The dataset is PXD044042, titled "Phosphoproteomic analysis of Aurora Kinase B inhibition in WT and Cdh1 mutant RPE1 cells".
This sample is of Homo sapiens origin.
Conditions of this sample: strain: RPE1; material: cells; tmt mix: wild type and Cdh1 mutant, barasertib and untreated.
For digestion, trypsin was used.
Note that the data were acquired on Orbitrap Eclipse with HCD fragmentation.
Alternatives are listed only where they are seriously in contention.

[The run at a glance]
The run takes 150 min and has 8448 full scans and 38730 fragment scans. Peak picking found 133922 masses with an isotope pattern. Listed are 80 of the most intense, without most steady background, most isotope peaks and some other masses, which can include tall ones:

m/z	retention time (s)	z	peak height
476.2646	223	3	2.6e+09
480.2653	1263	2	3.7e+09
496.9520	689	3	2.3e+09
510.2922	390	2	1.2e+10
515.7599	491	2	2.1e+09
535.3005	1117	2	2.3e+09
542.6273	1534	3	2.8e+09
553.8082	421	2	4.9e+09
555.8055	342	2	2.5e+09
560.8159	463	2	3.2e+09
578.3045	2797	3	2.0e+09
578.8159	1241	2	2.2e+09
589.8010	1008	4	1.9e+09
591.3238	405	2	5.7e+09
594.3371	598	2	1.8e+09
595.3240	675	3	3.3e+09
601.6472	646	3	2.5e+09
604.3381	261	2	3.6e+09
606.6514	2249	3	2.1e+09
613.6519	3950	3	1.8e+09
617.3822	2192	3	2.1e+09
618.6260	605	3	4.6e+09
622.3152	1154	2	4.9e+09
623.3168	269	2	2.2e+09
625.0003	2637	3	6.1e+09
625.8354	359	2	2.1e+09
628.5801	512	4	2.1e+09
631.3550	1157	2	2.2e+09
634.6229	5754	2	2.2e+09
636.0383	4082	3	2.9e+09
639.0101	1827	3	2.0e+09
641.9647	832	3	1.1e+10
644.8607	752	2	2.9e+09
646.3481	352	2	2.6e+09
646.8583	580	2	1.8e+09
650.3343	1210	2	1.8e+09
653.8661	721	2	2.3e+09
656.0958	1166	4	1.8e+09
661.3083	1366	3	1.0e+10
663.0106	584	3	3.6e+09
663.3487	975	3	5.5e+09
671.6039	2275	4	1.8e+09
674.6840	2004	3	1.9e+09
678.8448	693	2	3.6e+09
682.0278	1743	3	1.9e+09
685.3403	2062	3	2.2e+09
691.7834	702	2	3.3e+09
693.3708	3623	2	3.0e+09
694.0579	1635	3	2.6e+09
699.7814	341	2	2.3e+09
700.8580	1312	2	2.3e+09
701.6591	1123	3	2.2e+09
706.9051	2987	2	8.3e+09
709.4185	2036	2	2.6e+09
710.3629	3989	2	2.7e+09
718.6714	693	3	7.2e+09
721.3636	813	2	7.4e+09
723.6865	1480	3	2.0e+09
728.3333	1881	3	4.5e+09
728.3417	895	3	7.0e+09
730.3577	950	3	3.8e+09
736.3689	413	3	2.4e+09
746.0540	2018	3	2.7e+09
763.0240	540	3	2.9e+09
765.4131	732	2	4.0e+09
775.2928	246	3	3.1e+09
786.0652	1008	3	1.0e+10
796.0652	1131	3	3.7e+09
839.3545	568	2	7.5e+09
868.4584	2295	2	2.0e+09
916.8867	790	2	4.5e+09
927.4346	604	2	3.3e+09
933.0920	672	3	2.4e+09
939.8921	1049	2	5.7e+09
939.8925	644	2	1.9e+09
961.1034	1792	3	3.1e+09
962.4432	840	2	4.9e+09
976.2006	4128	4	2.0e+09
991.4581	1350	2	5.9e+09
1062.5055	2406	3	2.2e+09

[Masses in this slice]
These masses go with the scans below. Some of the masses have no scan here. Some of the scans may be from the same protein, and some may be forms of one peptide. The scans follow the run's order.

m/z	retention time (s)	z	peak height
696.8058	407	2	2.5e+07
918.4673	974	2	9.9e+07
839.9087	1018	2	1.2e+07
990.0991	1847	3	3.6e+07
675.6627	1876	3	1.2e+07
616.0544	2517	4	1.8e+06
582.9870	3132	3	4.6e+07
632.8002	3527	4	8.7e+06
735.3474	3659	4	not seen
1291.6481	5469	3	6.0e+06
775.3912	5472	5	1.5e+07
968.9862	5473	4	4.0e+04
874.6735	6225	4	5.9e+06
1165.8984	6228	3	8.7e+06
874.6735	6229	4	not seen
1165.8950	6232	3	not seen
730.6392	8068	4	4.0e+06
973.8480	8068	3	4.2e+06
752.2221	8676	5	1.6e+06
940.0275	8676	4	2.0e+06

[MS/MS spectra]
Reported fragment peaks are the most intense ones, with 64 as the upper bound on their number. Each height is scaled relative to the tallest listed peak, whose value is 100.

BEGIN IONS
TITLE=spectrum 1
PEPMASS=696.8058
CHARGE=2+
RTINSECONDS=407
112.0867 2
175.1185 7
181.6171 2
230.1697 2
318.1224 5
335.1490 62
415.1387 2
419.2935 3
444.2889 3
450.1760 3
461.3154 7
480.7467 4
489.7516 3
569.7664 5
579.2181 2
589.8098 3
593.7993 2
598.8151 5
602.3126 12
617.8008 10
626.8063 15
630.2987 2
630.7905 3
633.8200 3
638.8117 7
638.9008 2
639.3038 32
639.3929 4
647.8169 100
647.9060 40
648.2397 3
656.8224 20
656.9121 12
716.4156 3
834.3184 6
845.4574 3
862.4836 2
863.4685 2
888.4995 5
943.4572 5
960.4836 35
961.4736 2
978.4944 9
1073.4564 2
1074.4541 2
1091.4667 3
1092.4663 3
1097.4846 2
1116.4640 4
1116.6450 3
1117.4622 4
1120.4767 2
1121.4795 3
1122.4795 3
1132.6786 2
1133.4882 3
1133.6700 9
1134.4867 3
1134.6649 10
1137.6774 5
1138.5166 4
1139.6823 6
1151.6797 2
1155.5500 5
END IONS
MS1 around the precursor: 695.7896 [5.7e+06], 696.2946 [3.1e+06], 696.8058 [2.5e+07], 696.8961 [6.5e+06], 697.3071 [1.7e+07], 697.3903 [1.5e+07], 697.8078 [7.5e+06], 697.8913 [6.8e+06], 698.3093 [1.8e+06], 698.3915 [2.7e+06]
Candidate: (tmtpro)-RWS(ph)EDC(cam)R (0.99)
Protein: ETS domain-containing transcription factor ERF (ERF, P50548)
Assignments:
  175.1185 y_1
  335.1490 y_2
  450.1760 y_3
  579.2181 y_4
  461.3154 b_1
  318.1224 y_2-17
  648.2397 y_5-98
  834.3184 y_6-98
  716.4156 b_3-98
  845.4574 b_4-98
  960.4836 b_5-98
  480.7467 b_5-98^2
  647.8169 p-98^2
  112.0867 immonium R-17

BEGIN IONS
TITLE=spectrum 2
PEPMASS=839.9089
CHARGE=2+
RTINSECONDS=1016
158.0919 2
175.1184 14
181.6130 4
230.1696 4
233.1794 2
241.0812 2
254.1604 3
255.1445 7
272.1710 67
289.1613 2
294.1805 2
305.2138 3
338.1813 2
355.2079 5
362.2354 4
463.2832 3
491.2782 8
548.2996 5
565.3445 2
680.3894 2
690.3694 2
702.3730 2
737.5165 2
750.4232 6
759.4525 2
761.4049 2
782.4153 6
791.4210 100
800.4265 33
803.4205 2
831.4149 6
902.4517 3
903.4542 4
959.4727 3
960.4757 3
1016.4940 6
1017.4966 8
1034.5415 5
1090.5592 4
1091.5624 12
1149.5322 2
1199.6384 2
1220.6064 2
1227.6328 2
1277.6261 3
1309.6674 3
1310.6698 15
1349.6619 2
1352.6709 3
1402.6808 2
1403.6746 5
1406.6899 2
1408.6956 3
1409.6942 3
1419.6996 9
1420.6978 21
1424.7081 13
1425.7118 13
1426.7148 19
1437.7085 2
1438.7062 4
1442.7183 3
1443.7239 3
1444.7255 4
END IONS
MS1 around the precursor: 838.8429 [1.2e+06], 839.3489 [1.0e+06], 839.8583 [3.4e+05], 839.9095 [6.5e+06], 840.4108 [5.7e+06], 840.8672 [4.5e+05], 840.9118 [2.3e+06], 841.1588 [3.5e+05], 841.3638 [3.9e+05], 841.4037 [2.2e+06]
Candidate: (tmtpro)-GEGPGEAGGPLT(ph)PR (0.99)
Protein: ETS domain-containing transcription factor ERF (ERF, P50548)
Assignments:
  175.1184 y_1
  272.1710 y_2
  362.2354 b_1
  491.2782 b_2
  548.2996 b_3
  702.3730 b_5
  831.4149 b_6
  902.4517 b_7
  959.4727 b_8
  1016.4940 b_9
  158.0919 y_1-17
  254.1604 y_2-18
  255.1445 y_2-17
  355.2079 y_3-98
  565.3445 y_5-98
  750.4232 y_8-98
  1090.5592 y_12-98
  1309.6674 b_12-98
  463.2832 a_2
  803.4205 a_6
  305.2138 cleaved tag
  903.4542 b_7 isotope
  960.4757 b_8 isotope

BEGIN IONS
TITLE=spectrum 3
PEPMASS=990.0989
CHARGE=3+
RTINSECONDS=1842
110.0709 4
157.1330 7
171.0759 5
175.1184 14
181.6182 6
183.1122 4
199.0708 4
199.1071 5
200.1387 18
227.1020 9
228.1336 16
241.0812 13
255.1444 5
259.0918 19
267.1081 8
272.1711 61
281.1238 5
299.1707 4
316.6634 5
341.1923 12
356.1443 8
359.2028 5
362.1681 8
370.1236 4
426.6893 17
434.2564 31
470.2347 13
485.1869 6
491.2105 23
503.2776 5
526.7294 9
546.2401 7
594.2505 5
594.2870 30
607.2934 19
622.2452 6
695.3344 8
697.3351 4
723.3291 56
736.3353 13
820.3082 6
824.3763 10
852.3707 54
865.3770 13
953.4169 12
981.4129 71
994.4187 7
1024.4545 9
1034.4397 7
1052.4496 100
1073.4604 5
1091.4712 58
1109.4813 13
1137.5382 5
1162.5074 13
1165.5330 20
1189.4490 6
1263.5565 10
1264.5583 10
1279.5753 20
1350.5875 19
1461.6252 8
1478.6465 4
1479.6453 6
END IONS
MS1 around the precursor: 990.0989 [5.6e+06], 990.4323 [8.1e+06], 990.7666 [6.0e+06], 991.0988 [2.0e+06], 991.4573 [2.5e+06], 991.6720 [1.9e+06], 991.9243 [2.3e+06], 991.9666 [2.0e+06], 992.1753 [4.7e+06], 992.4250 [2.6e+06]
Candidate: (tmtpro)-EC(cam)EEEAINIQSTAPEEEHES(ph)PR (0.99)
Protein: Utrophin (UTRN, P46939)
Assignments:
  175.1184 y_1
  272.1711 y_2
  1189.4490 y_9
  434.2564 b_1
  594.2870 b_2
  723.3291 b_3
  852.3707 b_4
  981.4129 b_5
  1052.4496 b_6
  1165.5330 b_7
  1279.5753 b_8
  255.1444 y_2-17
  341.1923 y_3-98
  470.2347 y_4-98
  607.2934 y_5-98
  736.3353 y_6-98
  865.3770 y_7-98
  994.4187 y_8-98
  1091.4712 y_9-98
  546.2401 y_9-98^2
  1162.5074 y_10-98
  1263.5565 y_11-98
  1350.5875 y_12-98
  1478.6465 y_13-98
  1034.4397 b_6-18
  695.3344 a_3
  824.3763 a_4
  953.4169 a_5
  1024.4545 a_6
  1137.5382 a_7
  199.1071 PE-28 internal
  200.1387 IN-28 internal
  227.1020 PE internal
  228.1336 IN internal
  241.0812 EE-18 internal
  259.0918 EE internal
  267.1081 EH internal
  299.1707 AIN internal
  356.1443 PEE internal
  485.1869 PEEE internal
  622.2452 PEEEH internal
  110.0709 immonium H
  1264.5583 y_11-98 isotope
  1479.6453 y_13-98 isotope

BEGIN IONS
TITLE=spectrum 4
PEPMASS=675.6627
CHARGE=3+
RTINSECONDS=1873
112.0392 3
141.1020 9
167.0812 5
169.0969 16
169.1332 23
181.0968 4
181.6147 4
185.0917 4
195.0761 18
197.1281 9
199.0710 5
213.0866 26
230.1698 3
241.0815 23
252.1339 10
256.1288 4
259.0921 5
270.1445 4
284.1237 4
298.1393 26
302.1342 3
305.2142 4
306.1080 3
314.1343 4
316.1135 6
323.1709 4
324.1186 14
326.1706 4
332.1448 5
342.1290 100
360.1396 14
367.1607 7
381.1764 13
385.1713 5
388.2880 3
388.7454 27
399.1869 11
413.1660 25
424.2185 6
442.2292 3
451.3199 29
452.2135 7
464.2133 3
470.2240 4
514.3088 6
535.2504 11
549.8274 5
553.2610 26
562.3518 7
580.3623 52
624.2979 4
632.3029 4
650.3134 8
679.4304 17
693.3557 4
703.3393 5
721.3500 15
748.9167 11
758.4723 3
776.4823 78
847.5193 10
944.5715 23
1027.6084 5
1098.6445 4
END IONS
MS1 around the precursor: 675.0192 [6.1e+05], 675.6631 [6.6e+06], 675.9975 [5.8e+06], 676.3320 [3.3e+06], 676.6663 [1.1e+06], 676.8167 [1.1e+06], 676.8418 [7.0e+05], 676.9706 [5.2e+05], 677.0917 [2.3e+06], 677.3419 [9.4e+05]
Candidate: (ac)-SETAPAETAT(ph)PAPVEK(tmtpro) (0.99)
Protein: Histone H1.5 (H1-5, P16401)
Assignments:
  451.3199 y_1
  580.3623 y_2
  679.4304 y_3
  776.4823 y_4
  388.7454 y_4^2
  847.5193 y_5
  944.5715 y_6
  259.0921 b_2
  360.1396 b_3
  562.3518 y_2-18
  758.4723 y_4-18
  1027.6084 y_7-98
  514.3088 y_7-98^2
  1098.6445 y_8-98
  549.8274 y_8-98^2
  748.9167 y_12-98^2
  241.0815 b_2-18
  342.1290 b_3-18
  413.1660 b_4-18
  332.1448 a_3
  141.1020 AP-28 internal
  169.0969 AP internal
  169.1332 PV-28 internal
  197.1281 PV internal
  252.1339 TAP-18 internal
  270.1445 TAP internal
  284.1237 ETA-18 internal
  298.1393 PAE internal
  302.1342 ETA internal
  326.1706 PVE internal
  399.1869 ETAP internal
  470.2240 PAETA internal
  305.2142 cleaved tag

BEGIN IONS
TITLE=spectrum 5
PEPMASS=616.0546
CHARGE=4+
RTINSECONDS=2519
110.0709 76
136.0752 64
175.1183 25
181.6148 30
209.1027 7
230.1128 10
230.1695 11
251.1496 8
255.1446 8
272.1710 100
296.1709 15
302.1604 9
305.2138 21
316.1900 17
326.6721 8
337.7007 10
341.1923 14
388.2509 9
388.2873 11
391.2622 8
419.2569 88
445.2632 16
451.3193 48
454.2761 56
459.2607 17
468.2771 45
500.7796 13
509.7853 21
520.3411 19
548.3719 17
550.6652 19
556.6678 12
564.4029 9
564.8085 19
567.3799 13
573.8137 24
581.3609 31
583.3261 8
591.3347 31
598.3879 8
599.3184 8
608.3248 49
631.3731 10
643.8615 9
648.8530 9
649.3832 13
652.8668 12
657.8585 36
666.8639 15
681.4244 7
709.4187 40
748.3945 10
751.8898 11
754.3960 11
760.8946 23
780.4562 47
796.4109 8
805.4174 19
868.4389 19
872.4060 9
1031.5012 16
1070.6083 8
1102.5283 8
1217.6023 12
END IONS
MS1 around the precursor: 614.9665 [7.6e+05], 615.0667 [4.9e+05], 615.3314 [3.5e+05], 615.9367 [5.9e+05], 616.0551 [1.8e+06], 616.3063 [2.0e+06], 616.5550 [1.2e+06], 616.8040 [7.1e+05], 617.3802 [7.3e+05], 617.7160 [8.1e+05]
Candidate: (tmtpro)-YLQAHTQSVYNYHLS(ph)PR (0.99)
Protein: ETS domain-containing transcription factor ERF (ERF, P50548)
Assignments:
  175.1183 y_1
  272.1710 y_2
  468.2771 b_1
  581.3609 b_2
  709.4187 b_3
  780.4562 b_4
  459.2607 b_5^2
  509.7853 b_6^2
  573.8137 b_7^2
  666.8639 b_9^2
  748.3945 b_10^2
  805.4174 b_11^2
  255.1446 y_2-17
  341.1923 y_3-98
  454.2761 y_4-98
  591.3347 y_5-98
  296.1709 y_5-98^2
  754.3960 y_6-98
  868.4389 y_7-98
  1031.5012 y_8-98
  1217.6023 y_10-98
  500.7796 b_6-18^2
  564.8085 b_7-18^2
  608.3248 b_8-18^2
  657.8585 b_9-18^2
  796.4109 b_11-18^2
  681.4244 a_3
  209.1027 AH internal
  230.1128 TQ internal
  251.1496 HL internal
  110.0709 immonium H
  136.0752 immonium Y
  305.2138 cleaved tag

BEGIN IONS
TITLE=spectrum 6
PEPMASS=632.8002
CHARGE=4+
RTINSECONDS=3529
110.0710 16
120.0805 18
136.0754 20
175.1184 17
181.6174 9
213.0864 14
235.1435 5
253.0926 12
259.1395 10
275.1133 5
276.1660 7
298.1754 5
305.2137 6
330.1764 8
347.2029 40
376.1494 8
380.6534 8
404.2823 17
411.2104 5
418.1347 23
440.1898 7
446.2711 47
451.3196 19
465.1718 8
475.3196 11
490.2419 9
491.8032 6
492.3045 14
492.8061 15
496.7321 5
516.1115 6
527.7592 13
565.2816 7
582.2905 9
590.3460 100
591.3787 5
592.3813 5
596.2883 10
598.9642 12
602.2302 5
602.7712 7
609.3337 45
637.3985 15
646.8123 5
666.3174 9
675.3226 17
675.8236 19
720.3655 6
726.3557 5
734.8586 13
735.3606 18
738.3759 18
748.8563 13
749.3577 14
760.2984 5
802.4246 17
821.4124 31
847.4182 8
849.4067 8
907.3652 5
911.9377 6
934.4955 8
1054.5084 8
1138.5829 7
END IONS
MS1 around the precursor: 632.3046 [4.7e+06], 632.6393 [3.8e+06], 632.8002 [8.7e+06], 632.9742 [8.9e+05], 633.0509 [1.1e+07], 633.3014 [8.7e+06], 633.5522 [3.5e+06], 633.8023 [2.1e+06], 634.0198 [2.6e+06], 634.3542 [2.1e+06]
Candidate: (tmtpro)-VADPDHDHTGFLT(ph)EYVATR (0.99)
Protein: Mitogen-activated protein kinase 1 (MAPK1, P28482)
Assignments:
  175.1184 y_1
  276.1660 y_2
  347.2029 y_3
  446.2711 y_4
  609.3337 y_5
  738.3759 y_6
  404.2823 b_1
  475.3196 b_2
  590.3460 b_3
  802.4246 b_5
  1054.5084 b_7
  527.7592 b_7^2
  596.2883 b_8^2
  646.8123 b_9^2
  675.3226 b_10^2
  748.8563 b_11^2
  259.1395 y_2-17
  330.1764 y_3-17
  720.3655 y_6-18
  821.4124 y_7-98
  411.2104 y_7-98^2
  934.4955 y_8-98
  1138.5829 y_10-98
  666.3174 b_10-18^2
  213.0864 DP internal
  253.0926 DH internal
  465.1718 DPDH internal
  602.2302 PDHDH internal
  110.0710 immonium H
  120.0805 immonium F
  136.0754 immonium Y
  305.2137 cleaved tag
  675.8236 b_10^2 isotope
  749.3577 b_11^2 isotope

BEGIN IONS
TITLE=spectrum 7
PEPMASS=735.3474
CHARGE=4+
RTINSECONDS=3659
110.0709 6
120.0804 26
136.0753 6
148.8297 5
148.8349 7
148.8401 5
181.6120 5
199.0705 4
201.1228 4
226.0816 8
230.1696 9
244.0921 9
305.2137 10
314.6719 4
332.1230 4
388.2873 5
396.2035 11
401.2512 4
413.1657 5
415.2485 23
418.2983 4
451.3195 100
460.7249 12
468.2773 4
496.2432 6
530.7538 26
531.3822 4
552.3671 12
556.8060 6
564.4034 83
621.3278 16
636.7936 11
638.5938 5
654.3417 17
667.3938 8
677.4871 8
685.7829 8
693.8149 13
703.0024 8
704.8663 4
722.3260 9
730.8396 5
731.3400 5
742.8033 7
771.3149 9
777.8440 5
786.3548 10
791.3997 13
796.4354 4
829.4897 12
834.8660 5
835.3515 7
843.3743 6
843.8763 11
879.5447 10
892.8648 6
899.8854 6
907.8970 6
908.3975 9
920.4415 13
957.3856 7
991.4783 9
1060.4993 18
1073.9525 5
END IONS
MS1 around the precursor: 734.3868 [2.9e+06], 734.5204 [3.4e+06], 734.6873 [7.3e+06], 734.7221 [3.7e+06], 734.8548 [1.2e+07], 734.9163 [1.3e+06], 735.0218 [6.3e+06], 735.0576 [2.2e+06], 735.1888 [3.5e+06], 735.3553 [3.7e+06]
Candidate: (tmtpro)-YGEHEAS(ph)PDNGQNEFSDIIK(tmtpro) (0.99)
Protein: Utrophin (UTRN, P46939)
Assignments:
  451.3195 y_1
  564.4034 y_2
  677.4871 y_3
  879.5447 y_5
  468.2773 b_1
  654.3417 b_3
  791.3997 b_4
  396.2035 b_4^2
  920.4415 b_5
  460.7249 b_5^2
  991.4783 b_6
  496.2432 b_6^2
  685.7829 b_9^2
  742.8033 b_10^2
  771.3149 b_11^2
  835.3515 b_12^2
  1060.4993 b_7-98
  530.7538 b_7-98^2
  636.7936 b_9-98^2
  693.8149 b_10-98^2
  722.3260 b_11-98^2
  786.3548 b_12-98^2
  843.3743 b_13-98^2
  907.8970 b_14-98^2
  730.8396 p-18^4
  226.0816 NE-18 internal
  244.0921 NE internal
  110.0709 immonium H
  120.0804 immonium F
  136.0753 immonium Y
  305.2137 cleaved tag
  843.8763 b_13-98^2 isotope
  908.3975 b_14-98^2 isotope

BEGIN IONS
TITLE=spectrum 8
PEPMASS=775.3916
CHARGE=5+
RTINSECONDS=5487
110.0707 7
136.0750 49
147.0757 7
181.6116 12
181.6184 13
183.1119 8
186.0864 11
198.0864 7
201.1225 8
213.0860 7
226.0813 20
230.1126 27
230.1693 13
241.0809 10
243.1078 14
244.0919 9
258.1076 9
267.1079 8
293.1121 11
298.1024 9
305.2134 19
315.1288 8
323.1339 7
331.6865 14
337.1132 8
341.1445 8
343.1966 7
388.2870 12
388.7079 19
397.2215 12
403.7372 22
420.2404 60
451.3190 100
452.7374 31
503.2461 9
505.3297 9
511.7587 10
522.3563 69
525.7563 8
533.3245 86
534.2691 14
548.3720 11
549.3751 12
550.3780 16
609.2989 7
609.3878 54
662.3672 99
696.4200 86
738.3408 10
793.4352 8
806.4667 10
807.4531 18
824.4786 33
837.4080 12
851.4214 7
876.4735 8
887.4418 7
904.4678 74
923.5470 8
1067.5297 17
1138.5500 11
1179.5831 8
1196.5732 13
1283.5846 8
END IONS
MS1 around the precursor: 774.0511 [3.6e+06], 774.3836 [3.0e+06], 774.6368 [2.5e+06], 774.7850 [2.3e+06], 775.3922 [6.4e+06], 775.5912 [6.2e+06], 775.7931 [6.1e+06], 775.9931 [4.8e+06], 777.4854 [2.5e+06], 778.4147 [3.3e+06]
Candidate: (tmtpro)-DIENQYETQITQIEHEVSSSGQEVQSSAK(tmtpro) (0.90)
Protein: Keratin, type I cytoskeletal 9 (KRT9, P35527) (or a close relative), a common contaminant
Assignments:
  451.3190 y_1
  522.3563 y_2
  609.3878 y_3
  696.4200 y_4
  824.4786 y_5
  923.5470 y_6
  420.2404 b_1
  533.3245 b_2
  662.3672 b_3
  904.4678 b_5
  1067.5297 b_6
  1196.5732 b_7
  1138.5500 b_16^2
  806.4667 y_5-18
  807.4531 y_5-17
  403.7372 y_5-18^2
  887.4418 b_5-17
  1179.5831 b_17-17^2
  505.3297 a_2
  876.4735 a_5
  186.0864 GQ internal
  226.0813 EN-18 internal
  230.1126 TQ internal
  243.1078 NQ internal
  244.0919 EN internal
  258.1076 QE internal
  267.1079 EH internal
  293.1121 YE internal
  315.1288 GQE internal
  343.1966 TQI internal
  110.0707 immonium H
  136.0750 immonium Y
  305.2134 cleaved tag

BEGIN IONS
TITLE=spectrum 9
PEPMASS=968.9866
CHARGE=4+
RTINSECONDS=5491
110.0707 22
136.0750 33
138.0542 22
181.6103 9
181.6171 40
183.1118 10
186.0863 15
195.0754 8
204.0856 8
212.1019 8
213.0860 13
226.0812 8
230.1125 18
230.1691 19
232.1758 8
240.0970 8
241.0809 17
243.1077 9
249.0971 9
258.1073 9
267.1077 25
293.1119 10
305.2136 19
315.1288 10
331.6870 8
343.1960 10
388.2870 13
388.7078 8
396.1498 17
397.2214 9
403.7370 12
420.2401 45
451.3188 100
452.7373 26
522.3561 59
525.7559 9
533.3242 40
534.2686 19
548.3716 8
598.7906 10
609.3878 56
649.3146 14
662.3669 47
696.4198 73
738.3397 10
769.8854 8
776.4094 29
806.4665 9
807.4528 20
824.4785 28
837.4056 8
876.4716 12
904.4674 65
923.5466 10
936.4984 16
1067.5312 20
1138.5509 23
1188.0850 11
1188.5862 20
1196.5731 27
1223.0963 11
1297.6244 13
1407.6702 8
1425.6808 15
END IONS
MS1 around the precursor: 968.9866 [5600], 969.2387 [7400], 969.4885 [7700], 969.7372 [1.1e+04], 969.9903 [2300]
The same neutral mass as scan 8, at another charge and at about the same time. The peaks in common include that scan's b_7, b_16^2, y_1, y_2, y_3, y_4, y_5 and y_6.
Candidate: (tmtpro)-DIENQYETQITQIEHEVSSSGQEVQSSAK(tmtpro) (0.99)
Protein: Keratin, type I cytoskeletal 9 (KRT9, P35527) (or a close relative), a common contaminant
Assignments:
  451.3188 y_1
  522.3561 y_2
  609.3878 y_3
  696.4198 y_4
  824.4785 y_5
  923.5466 y_6
  420.2401 b_1
  533.3242 b_2
  662.3669 b_3
  776.4094 b_4
  904.4674 b_5
  1067.5312 b_6
  1196.5731 b_7
  1297.6244 b_8
  1425.6808 b_9
  1138.5509 b_16^2
  1188.0850 b_17^2
  806.4665 y_5-18
  807.4528 y_5-17
  403.7370 y_5-18^2
  1407.6702 b_9-18
  1223.0963 b_18-17^2
  876.4716 a_5
  186.0863 GQ internal
  212.1019 TQ-18 internal
  230.1125 TQ internal
  240.0970 QE-18 internal
  243.1077 NQ internal
  249.0971 EH-18 internal
  258.1073 QE internal
  267.1077 EH internal
  293.1119 YE internal
  315.1288 GQE internal
  343.1960 TQI internal
  396.1498 EHE internal
  110.0707 immonium H
  136.0750 immonium Y
  305.2136 cleaved tag
  1188.5862 b_17^2 isotope

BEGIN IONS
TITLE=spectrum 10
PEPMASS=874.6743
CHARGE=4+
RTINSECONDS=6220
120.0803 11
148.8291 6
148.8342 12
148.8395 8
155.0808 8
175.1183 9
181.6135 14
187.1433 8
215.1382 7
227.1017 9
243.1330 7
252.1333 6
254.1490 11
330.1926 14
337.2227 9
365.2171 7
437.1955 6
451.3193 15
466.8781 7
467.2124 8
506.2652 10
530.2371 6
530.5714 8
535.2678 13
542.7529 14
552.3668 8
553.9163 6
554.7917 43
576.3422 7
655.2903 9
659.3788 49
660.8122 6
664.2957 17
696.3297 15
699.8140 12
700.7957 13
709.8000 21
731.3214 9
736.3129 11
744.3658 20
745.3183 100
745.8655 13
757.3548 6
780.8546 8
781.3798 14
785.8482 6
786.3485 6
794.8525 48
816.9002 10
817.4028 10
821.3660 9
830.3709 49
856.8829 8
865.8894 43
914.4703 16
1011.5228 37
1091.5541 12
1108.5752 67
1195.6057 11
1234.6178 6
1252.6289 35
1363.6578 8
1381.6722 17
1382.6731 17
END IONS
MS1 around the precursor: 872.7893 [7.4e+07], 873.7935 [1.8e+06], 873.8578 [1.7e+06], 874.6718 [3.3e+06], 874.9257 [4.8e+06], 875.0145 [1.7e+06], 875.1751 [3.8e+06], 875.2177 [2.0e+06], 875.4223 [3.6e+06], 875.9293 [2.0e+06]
Candidate: (tmtpro)-RDT(ph)PTESSC(cam)AVAAIGTLEGSPPGISTSFFR (0.99)
Protein: Isoform 4 of [F-actin]-monooxygenase MICAL2 (MICAL2, O94851-4) (or a close relative)
Assignments:
  175.1183 y_1
  744.3658 y_6
  914.4703 y_8
  1011.5228 y_9
  506.2652 y_9^2
  1108.5752 y_10
  554.7917 y_10^2
  1195.6057 y_11
  1252.6289 y_12
  1381.6722 y_13
  576.3422 b_2
  757.3548 b_3
  542.7529 b_6^2
  709.8000 b_9^2
  745.3183 b_10^2
  794.8525 b_11^2
  830.3709 b_12^2
  865.8894 b_13^2
  1091.5541 y_10-17
  1234.6178 y_12-18
  1363.6578 y_13-18
  659.3788 b_3-98
  330.1926 b_3-98^2
  660.8122 b_9-98^2
  700.7957 b_9-18^2
  696.3297 b_10-98^2
  736.3129 b_10-18^2
  745.8655 b_11-98^2
  785.8482 b_11-18^2
  781.3798 b_12-98^2
  821.3660 b_12-18^2
  816.9002 b_13-98^2
  856.8829 b_13-18^2
  155.0808 PG internal
  187.1433 TL-28 internal
  215.1382 TL internal
  243.1330 LE internal
  252.1333 PPG internal
  365.2171 PPGI internal
  120.0803 immonium F
  786.3485 b_11-18^2 isotope
  817.4028 b_13-98^2 isotope
  1382.6731 y_13 isotope

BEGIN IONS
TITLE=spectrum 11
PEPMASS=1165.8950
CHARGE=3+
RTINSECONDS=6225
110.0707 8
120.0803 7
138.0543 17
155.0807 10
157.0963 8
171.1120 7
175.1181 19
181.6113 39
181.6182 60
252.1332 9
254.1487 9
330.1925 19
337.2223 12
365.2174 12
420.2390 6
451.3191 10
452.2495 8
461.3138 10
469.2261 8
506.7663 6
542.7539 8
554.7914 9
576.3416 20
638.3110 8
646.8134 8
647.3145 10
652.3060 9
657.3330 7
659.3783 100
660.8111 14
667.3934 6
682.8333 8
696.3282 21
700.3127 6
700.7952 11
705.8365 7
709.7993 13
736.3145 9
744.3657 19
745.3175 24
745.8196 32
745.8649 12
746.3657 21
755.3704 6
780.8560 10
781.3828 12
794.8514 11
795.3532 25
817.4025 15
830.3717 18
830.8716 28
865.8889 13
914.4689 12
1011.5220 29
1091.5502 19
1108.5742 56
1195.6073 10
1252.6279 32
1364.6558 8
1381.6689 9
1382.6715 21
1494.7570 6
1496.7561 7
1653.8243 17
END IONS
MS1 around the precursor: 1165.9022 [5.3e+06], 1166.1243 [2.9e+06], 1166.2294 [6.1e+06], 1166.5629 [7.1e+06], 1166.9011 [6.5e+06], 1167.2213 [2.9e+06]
The same neutral mass as scan 10, in a different charge state and at about the same time. Shared peaks include scan 10's y_6, y_8, y_9, y_10, y_10^2, y_11, y_12 and y_13.
Candidate: (tmtpro)-RDT(ph)PTESSC(cam)AVAAIGTLEGSPPGISTSFFR (0.98)
Protein: Isoform 4 of [F-actin]-monooxygenase MICAL2 (MICAL2, O94851-4) (or a close relative)
Assignments:
  175.1181 y_1
  657.3330 y_5
  744.3657 y_6
  914.4689 y_8
  1011.5220 y_9
  1108.5742 y_10
  554.7914 y_10^2
  1195.6073 y_11
  1252.6279 y_12
  1381.6689 y_13
  1494.7570 y_14
  461.3138 b_1
  576.3416 b_2
  542.7539 b_6^2
  709.7993 b_9^2
  745.3175 b_10^2
  794.8514 b_11^2
  830.3717 b_12^2
  865.8889 b_13^2
  1091.5502 y_10-17
  1364.6558 y_13-17
  659.3783 b_3-98
  330.1925 b_3-98^2
  469.2261 b_5-18^2
  660.8111 b_9-98^2
  700.7952 b_9-18^2
  696.3282 b_10-98^2
  736.3145 b_10-18^2
  745.8649 b_11-98^2
  781.3828 b_12-98^2
  155.0807 PG internal
  171.1120 AV internal
  252.1332 PPG internal
  365.2174 PPGI internal
  452.2495 PPGIS internal
  120.0803 immonium F
  745.8196 b_10^2 isotope
  830.8716 b_12^2 isotope

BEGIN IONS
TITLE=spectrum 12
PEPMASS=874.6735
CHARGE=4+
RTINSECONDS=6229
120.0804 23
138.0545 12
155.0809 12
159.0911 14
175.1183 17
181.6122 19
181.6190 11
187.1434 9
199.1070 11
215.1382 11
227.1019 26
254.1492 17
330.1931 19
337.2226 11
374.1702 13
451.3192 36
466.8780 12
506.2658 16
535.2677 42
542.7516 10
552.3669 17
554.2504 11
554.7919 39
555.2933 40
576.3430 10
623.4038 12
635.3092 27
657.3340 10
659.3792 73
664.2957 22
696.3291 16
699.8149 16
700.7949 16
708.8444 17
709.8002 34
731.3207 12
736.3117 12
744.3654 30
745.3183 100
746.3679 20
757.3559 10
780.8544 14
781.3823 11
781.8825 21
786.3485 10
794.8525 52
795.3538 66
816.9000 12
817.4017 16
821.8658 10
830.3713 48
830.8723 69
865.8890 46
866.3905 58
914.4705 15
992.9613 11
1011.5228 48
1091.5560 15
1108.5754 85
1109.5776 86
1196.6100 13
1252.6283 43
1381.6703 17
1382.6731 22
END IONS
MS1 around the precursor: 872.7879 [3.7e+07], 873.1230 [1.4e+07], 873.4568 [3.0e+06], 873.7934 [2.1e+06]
The same neutral mass as scan 11, in a different charge state and at about the same time. Recurring here: that scan's y_5, y_6, y_8, y_9, y_10, y_10^2, y_12 and y_13.
Candidate: (tmtpro)-RDT(ph)PTESSC(cam)AVAAIGTLEGSPPGISTSFFR (0.98)
Protein: Isoform 4 of [F-actin]-monooxygenase MICAL2 (MICAL2, O94851-4) (or a close relative)
Assignments:
  175.1183 y_1
  657.3340 y_5
  744.3654 y_6
  914.4705 y_8
  1011.5228 y_9
  506.2658 y_9^2
  1108.5754 y_10
  554.7919 y_10^2
  1252.6283 y_12
  1381.6703 y_13
  576.3430 b_2
  757.3559 b_3
  542.7516 b_6^2
  709.8002 b_9^2
  745.3183 b_10^2
  794.8525 b_11^2
  830.3713 b_12^2
  865.8890 b_13^2
  1091.5560 y_10-17
  659.3792 b_3-98
  330.1931 b_3-98^2
  700.7949 b_9-18^2
  696.3291 b_10-98^2
  736.3117 b_10-18^2
  781.3823 b_12-98^2
  816.9000 b_13-98^2
  992.9613 b_16-17^2
  155.0809 PG internal
  187.1434 TL-28 internal
  199.1070 PT internal
  215.1382 TL internal
  120.0804 immonium F
  555.2933 y_10^2 isotope
  781.8825 b_12-98^2 isotope
  795.3538 b_11^2 isotope
  817.4017 b_13-98^2 isotope
  830.8723 b_12^2 isotope
  866.3905 b_13^2 isotope
  1109.5776 y_10 isotope
  1382.6731 y_13 isotope

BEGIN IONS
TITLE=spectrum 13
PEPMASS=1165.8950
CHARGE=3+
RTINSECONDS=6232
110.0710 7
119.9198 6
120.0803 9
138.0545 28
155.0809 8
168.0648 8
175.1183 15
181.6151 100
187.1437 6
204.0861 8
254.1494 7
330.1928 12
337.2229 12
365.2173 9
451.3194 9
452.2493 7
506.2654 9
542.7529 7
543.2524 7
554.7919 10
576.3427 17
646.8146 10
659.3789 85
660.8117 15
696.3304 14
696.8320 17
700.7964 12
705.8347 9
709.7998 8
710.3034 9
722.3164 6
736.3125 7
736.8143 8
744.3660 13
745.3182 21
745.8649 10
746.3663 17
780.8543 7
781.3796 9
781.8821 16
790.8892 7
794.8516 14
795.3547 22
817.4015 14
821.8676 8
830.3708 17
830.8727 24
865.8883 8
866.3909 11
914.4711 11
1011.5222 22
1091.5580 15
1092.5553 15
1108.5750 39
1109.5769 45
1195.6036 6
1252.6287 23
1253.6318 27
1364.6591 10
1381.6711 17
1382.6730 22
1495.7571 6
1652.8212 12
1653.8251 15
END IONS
The same precursor as scan 11 and at about the same time. The peaks in common include that scan's y_6, y_8, y_9, y_10, y_10^2, y_11, y_12 and y_13.
Candidate: (tmtpro)-RDT(ph)PTESSC(cam)AVAAIGTLEGSPPGISTSFFR (0.95)
Protein: Isoform 4 of [F-actin]-monooxygenase MICAL2 (MICAL2, O94851-4) (or a close relative)
Assignments:
  175.1183 y_1
  744.3660 y_6
  914.4711 y_8
  1011.5222 y_9
  506.2654 y_9^2
  1108.5750 y_10
  554.7919 y_10^2
  1195.6036 y_11
  1252.6287 y_12
  1381.6711 y_13
  1652.8212 y_16
  576.3427 b_2
  542.7529 b_6^2
  709.7998 b_9^2
  745.3182 b_10^2
  794.8516 b_11^2
  830.3708 b_12^2
  865.8883 b_13^2
  1091.5580 y_10-17
  659.3789 b_3-98
  330.1928 b_3-98^2
  660.8117 b_9-98^2
  700.7964 b_9-18^2
  696.3304 b_10-98^2
  736.3125 b_10-18^2
  745.8649 b_11-98^2
  781.3796 b_12-98^2
  155.0809 PG internal
  365.2173 PPGI internal
  452.2493 PPGIS internal
  120.0803 immonium F
  543.2524 b_6^2 isotope
  696.8320 b_10-98^2 isotope
  710.3034 b_9^2 isotope
  736.8143 b_10-18^2 isotope
  746.3663 b_11-98^2 isotope
  781.8821 b_12-98^2 isotope
  795.3547 b_11^2 isotope
  830.8727 b_12^2 isotope
  866.3909 b_13^2 isotope
  1092.5553 y_10-17 isotope
  1109.5769 y_10 isotope
  1253.6318 y_12 isotope
  1382.6730 y_13 isotope
  1653.8251 y_16 isotope

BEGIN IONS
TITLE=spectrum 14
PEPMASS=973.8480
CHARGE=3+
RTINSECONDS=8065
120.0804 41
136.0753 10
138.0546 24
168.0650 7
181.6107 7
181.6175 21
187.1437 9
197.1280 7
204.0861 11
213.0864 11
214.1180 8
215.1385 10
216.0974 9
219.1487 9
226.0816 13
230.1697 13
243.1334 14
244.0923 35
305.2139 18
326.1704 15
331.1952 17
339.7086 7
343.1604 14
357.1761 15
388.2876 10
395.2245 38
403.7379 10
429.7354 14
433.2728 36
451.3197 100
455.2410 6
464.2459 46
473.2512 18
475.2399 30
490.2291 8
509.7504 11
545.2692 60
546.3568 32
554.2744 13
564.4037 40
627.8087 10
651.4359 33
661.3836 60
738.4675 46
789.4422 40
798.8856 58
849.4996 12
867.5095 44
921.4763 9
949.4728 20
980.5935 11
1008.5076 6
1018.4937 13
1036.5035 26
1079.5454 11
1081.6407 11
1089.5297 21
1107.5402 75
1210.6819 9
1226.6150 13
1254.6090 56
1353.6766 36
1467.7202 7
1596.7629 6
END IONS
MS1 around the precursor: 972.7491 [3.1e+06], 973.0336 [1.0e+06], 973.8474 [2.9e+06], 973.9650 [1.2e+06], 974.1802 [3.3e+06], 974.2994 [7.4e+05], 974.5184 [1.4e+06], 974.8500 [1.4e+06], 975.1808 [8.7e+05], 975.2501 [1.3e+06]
Candidate: (tmtpro)-QLDQC(cam)SAFVNEIETIESSLK(tmtpro) (0.99)
Protein: Utrophin (UTRN, P46939)
Assignments:
  451.3197 y_1
  564.4037 y_2
  651.4359 y_3
  738.4675 y_4
  867.5095 y_5
  980.5935 y_6
  1081.6407 y_7
  1210.6819 y_8
  433.2728 b_1
  546.3568 b_2
  661.3836 b_3
  789.4422 b_4
  949.4728 b_5
  1036.5035 b_6
  1107.5402 b_7
  1254.6090 b_8
  1353.6766 b_9
  1467.7202 b_10
  1596.7629 b_11
  849.4996 y_5-18
  1018.4937 b_6-18
  1089.5297 b_7-18
  921.4763 a_5
  1008.5076 a_6
  1079.5454 a_7
  1226.6150 a_8
  187.1437 TI-28 internal
  197.1280 TI-18 internal
  214.1180 VN internal
  215.1385 TI internal
  216.0974 DQ-28 internal
  243.1334 EI internal
  244.0923 DQ internal
  343.1604 VNE internal
  357.1761 LDQ internal
  490.2291 FVNE internal
  120.0804 immonium F
  305.2139 cleaved tag

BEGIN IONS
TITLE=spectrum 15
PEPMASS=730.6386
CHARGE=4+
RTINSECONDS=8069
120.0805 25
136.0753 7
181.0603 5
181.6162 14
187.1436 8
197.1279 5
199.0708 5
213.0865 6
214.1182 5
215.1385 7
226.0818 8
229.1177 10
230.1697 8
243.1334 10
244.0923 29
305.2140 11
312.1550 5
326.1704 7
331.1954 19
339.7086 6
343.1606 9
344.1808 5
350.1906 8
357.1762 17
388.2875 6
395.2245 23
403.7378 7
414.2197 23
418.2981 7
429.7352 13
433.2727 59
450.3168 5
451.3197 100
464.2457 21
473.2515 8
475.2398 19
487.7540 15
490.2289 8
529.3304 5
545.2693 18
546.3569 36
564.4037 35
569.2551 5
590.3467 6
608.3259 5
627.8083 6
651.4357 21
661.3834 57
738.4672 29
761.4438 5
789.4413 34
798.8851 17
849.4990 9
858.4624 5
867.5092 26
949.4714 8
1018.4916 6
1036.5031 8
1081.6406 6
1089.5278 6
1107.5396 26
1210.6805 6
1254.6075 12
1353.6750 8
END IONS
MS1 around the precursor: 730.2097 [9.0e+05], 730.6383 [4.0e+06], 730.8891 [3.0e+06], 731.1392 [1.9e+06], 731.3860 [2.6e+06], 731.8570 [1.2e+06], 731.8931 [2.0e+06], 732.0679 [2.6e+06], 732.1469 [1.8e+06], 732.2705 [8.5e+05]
Same neutral mass as scan 14, at another charge and at about the same time. Shared peaks include that scan's b_9, y_1, y_2, y_3, y_4, y_5, y_7 and y_8.
Candidate: (tmtpro)-QLDQC(cam)SAFVNEIETIESSLK(tmtpro) (0.99)
Protein: Utrophin (UTRN, P46939)
Assignments:
  451.3197 y_1
  564.4037 y_2
  651.4357 y_3
  738.4672 y_4
  867.5092 y_5
  1081.6406 y_7
  1210.6805 y_8
  433.2727 b_1
  546.3569 b_2
  661.3834 b_3
  789.4413 b_4
  949.4714 b_5
  1036.5031 b_6
  1107.5396 b_7
  1254.6075 b_8
  1353.6750 b_9
  849.4990 y_5-18
  529.3304 b_2-17
  1018.4916 b_6-18
  1089.5278 b_7-18
  761.4438 a_4
  187.1436 TI-28 internal
  197.1279 TI-18 internal
  214.1182 VN internal
  215.1385 TI internal
  229.1177 LD internal
  243.1334 EI internal
  244.0923 DQ internal
  326.1704 IET-18 internal
  343.1606 VNE internal
  344.1808 IET internal
  357.1762 LDQ internal
  490.2289 FVNE internal
  120.0805 immonium F
  305.2140 cleaved tag

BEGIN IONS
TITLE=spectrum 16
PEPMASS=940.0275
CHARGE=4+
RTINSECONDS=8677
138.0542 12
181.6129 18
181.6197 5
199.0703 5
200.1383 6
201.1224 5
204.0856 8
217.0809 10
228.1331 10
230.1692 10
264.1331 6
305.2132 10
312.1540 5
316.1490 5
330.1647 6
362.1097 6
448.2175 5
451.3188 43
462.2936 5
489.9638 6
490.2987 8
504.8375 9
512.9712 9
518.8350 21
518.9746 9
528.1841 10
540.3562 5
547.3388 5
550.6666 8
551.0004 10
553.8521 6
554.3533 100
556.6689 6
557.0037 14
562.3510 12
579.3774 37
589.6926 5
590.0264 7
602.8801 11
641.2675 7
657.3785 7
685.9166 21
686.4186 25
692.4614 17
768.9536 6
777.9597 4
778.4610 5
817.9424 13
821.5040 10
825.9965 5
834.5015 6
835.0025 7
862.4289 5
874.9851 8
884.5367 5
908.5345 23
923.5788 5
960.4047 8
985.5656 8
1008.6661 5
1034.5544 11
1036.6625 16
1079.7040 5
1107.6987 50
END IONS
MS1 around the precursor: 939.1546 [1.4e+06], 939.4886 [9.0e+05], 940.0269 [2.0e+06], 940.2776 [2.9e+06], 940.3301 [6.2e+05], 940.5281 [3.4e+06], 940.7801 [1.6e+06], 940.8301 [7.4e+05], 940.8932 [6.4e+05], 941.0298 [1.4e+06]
Candidate: (tmtpro)-K(tmtpro)EGLAPPS(ph)PSLVSDLLSELNISEIQK(tmtpro) (0.90)
Protein: Protein bicaudal D homolog 2 (BICD2, Q8TD16)
Assignments:
  451.3188 y_1
  579.3774 y_2
  692.4614 y_3
  821.5040 y_4
  908.5345 y_5
  923.5788 b_3
  462.2936 b_3^2
  1036.6625 b_4
  518.8350 b_4^2
  1107.6987 b_5
  554.3533 b_5^2
  602.8801 b_6^2
  562.3510 y_2-17
  685.9166 b_8-98^2
  777.9597 b_10-98^2
  817.9424 b_10-18^2
  834.5015 b_11-98^2
  1008.6661 a_4
  1079.7040 a_5
  199.0703 SE-18 internal
  200.1383 LN-28 internal
  201.1224 SL internal
  217.0809 SE internal
  228.1331 LN internal
  312.1540 LSE-18 internal
  316.1490 SDL internal
  330.1647 LSE internal
  362.1097 PPS(ph) internal
  305.2132 cleaved tag
  686.4186 b_8-98^2 isotope
  778.4610 b_10-98^2 isotope
  835.0025 b_11-98^2 isotope

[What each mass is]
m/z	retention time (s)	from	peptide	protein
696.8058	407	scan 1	(tmtpro)-RWS(ph)EDC(cam)R	ERF
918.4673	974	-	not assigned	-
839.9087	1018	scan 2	(tmtpro)-GEGPGEAGGPLT(ph)PR	ERF
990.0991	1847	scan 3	(tmtpro)-EC(cam)EEEAINIQSTAPEEEHES(ph)PR	UTRN
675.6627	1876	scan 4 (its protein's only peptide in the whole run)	(ac)-SETAPAETAT(ph)PAPVEK(tmtpro)	H1-5 (rests on one peptide)
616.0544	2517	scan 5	(tmtpro)-YLQAHTQSVYNYHLS(ph)PR	ERF
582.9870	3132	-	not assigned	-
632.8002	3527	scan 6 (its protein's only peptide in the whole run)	(tmtpro)-VADPDHDHTGFLT(ph)EYVATR	MAPK1 (rests on one peptide)
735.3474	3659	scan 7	(tmtpro)-YGEHEAS(ph)PDNGQNEFSDIIK(tmtpro)	UTRN
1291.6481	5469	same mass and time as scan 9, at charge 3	(tmtpro)-DIENQYETQITQIEHEVSSSGQEVQSSAK(tmtpro)	KRT9 (or a close relative), a contaminant
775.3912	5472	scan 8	(tmtpro)-DIENQYETQITQIEHEVSSSGQEVQSSAK(tmtpro)	KRT9 (or a close relative), a contaminant
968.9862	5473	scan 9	(tmtpro)-DIENQYETQITQIEHEVSSSGQEVQSSAK(tmtpro)	KRT9 (or a close relative), a contaminant
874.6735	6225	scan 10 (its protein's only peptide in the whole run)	(tmtpro)-RDT(ph)PTESSC(cam)AVAAIGTLEGSPPGISTSFFR	MICAL2 (or a close relative) (rests on one peptide)
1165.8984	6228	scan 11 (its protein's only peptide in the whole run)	(tmtpro)-RDT(ph)PTESSC(cam)AVAAIGTLEGSPPGISTSFFR	MICAL2 (or a close relative) (rests on one peptide)
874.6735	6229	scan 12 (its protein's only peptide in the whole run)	(tmtpro)-RDT(ph)PTESSC(cam)AVAAIGTLEGSPPGISTSFFR	MICAL2 (or a close relative) (rests on one peptide)
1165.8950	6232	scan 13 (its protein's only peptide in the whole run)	(tmtpro)-RDT(ph)PTESSC(cam)AVAAIGTLEGSPPGISTSFFR	MICAL2 (or a close relative) (rests on one peptide)
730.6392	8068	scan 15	(tmtpro)-QLDQC(cam)SAFVNEIETIESSLK(tmtpro)	UTRN
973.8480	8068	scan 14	(tmtpro)-QLDQC(cam)SAFVNEIETIESSLK(tmtpro)	UTRN
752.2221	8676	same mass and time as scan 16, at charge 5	(tmtpro)-K(tmtpro)EGLAPPS(ph)PSLVSDLLSELNISEIQK(tmtpro)	BICD2
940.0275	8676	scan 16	(tmtpro)-K(tmtpro)EGLAPPS(ph)PSLVSDLLSELNISEIQK(tmtpro)	BICD2

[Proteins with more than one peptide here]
- Scans 1, 2 and 5: 3 peptides of ETS domain-containing transcription factor ERF (ERF, P50548). These scans cover residues 313-329, 487-493 and 515-528 of its 548 residues.
- Scans 3, 7, 14 and 15: 3 peptides of Utrophin (UTRN, P46939). These scans cover residues 4-23, 276-297 and 1055-1074 of its 3433 residues.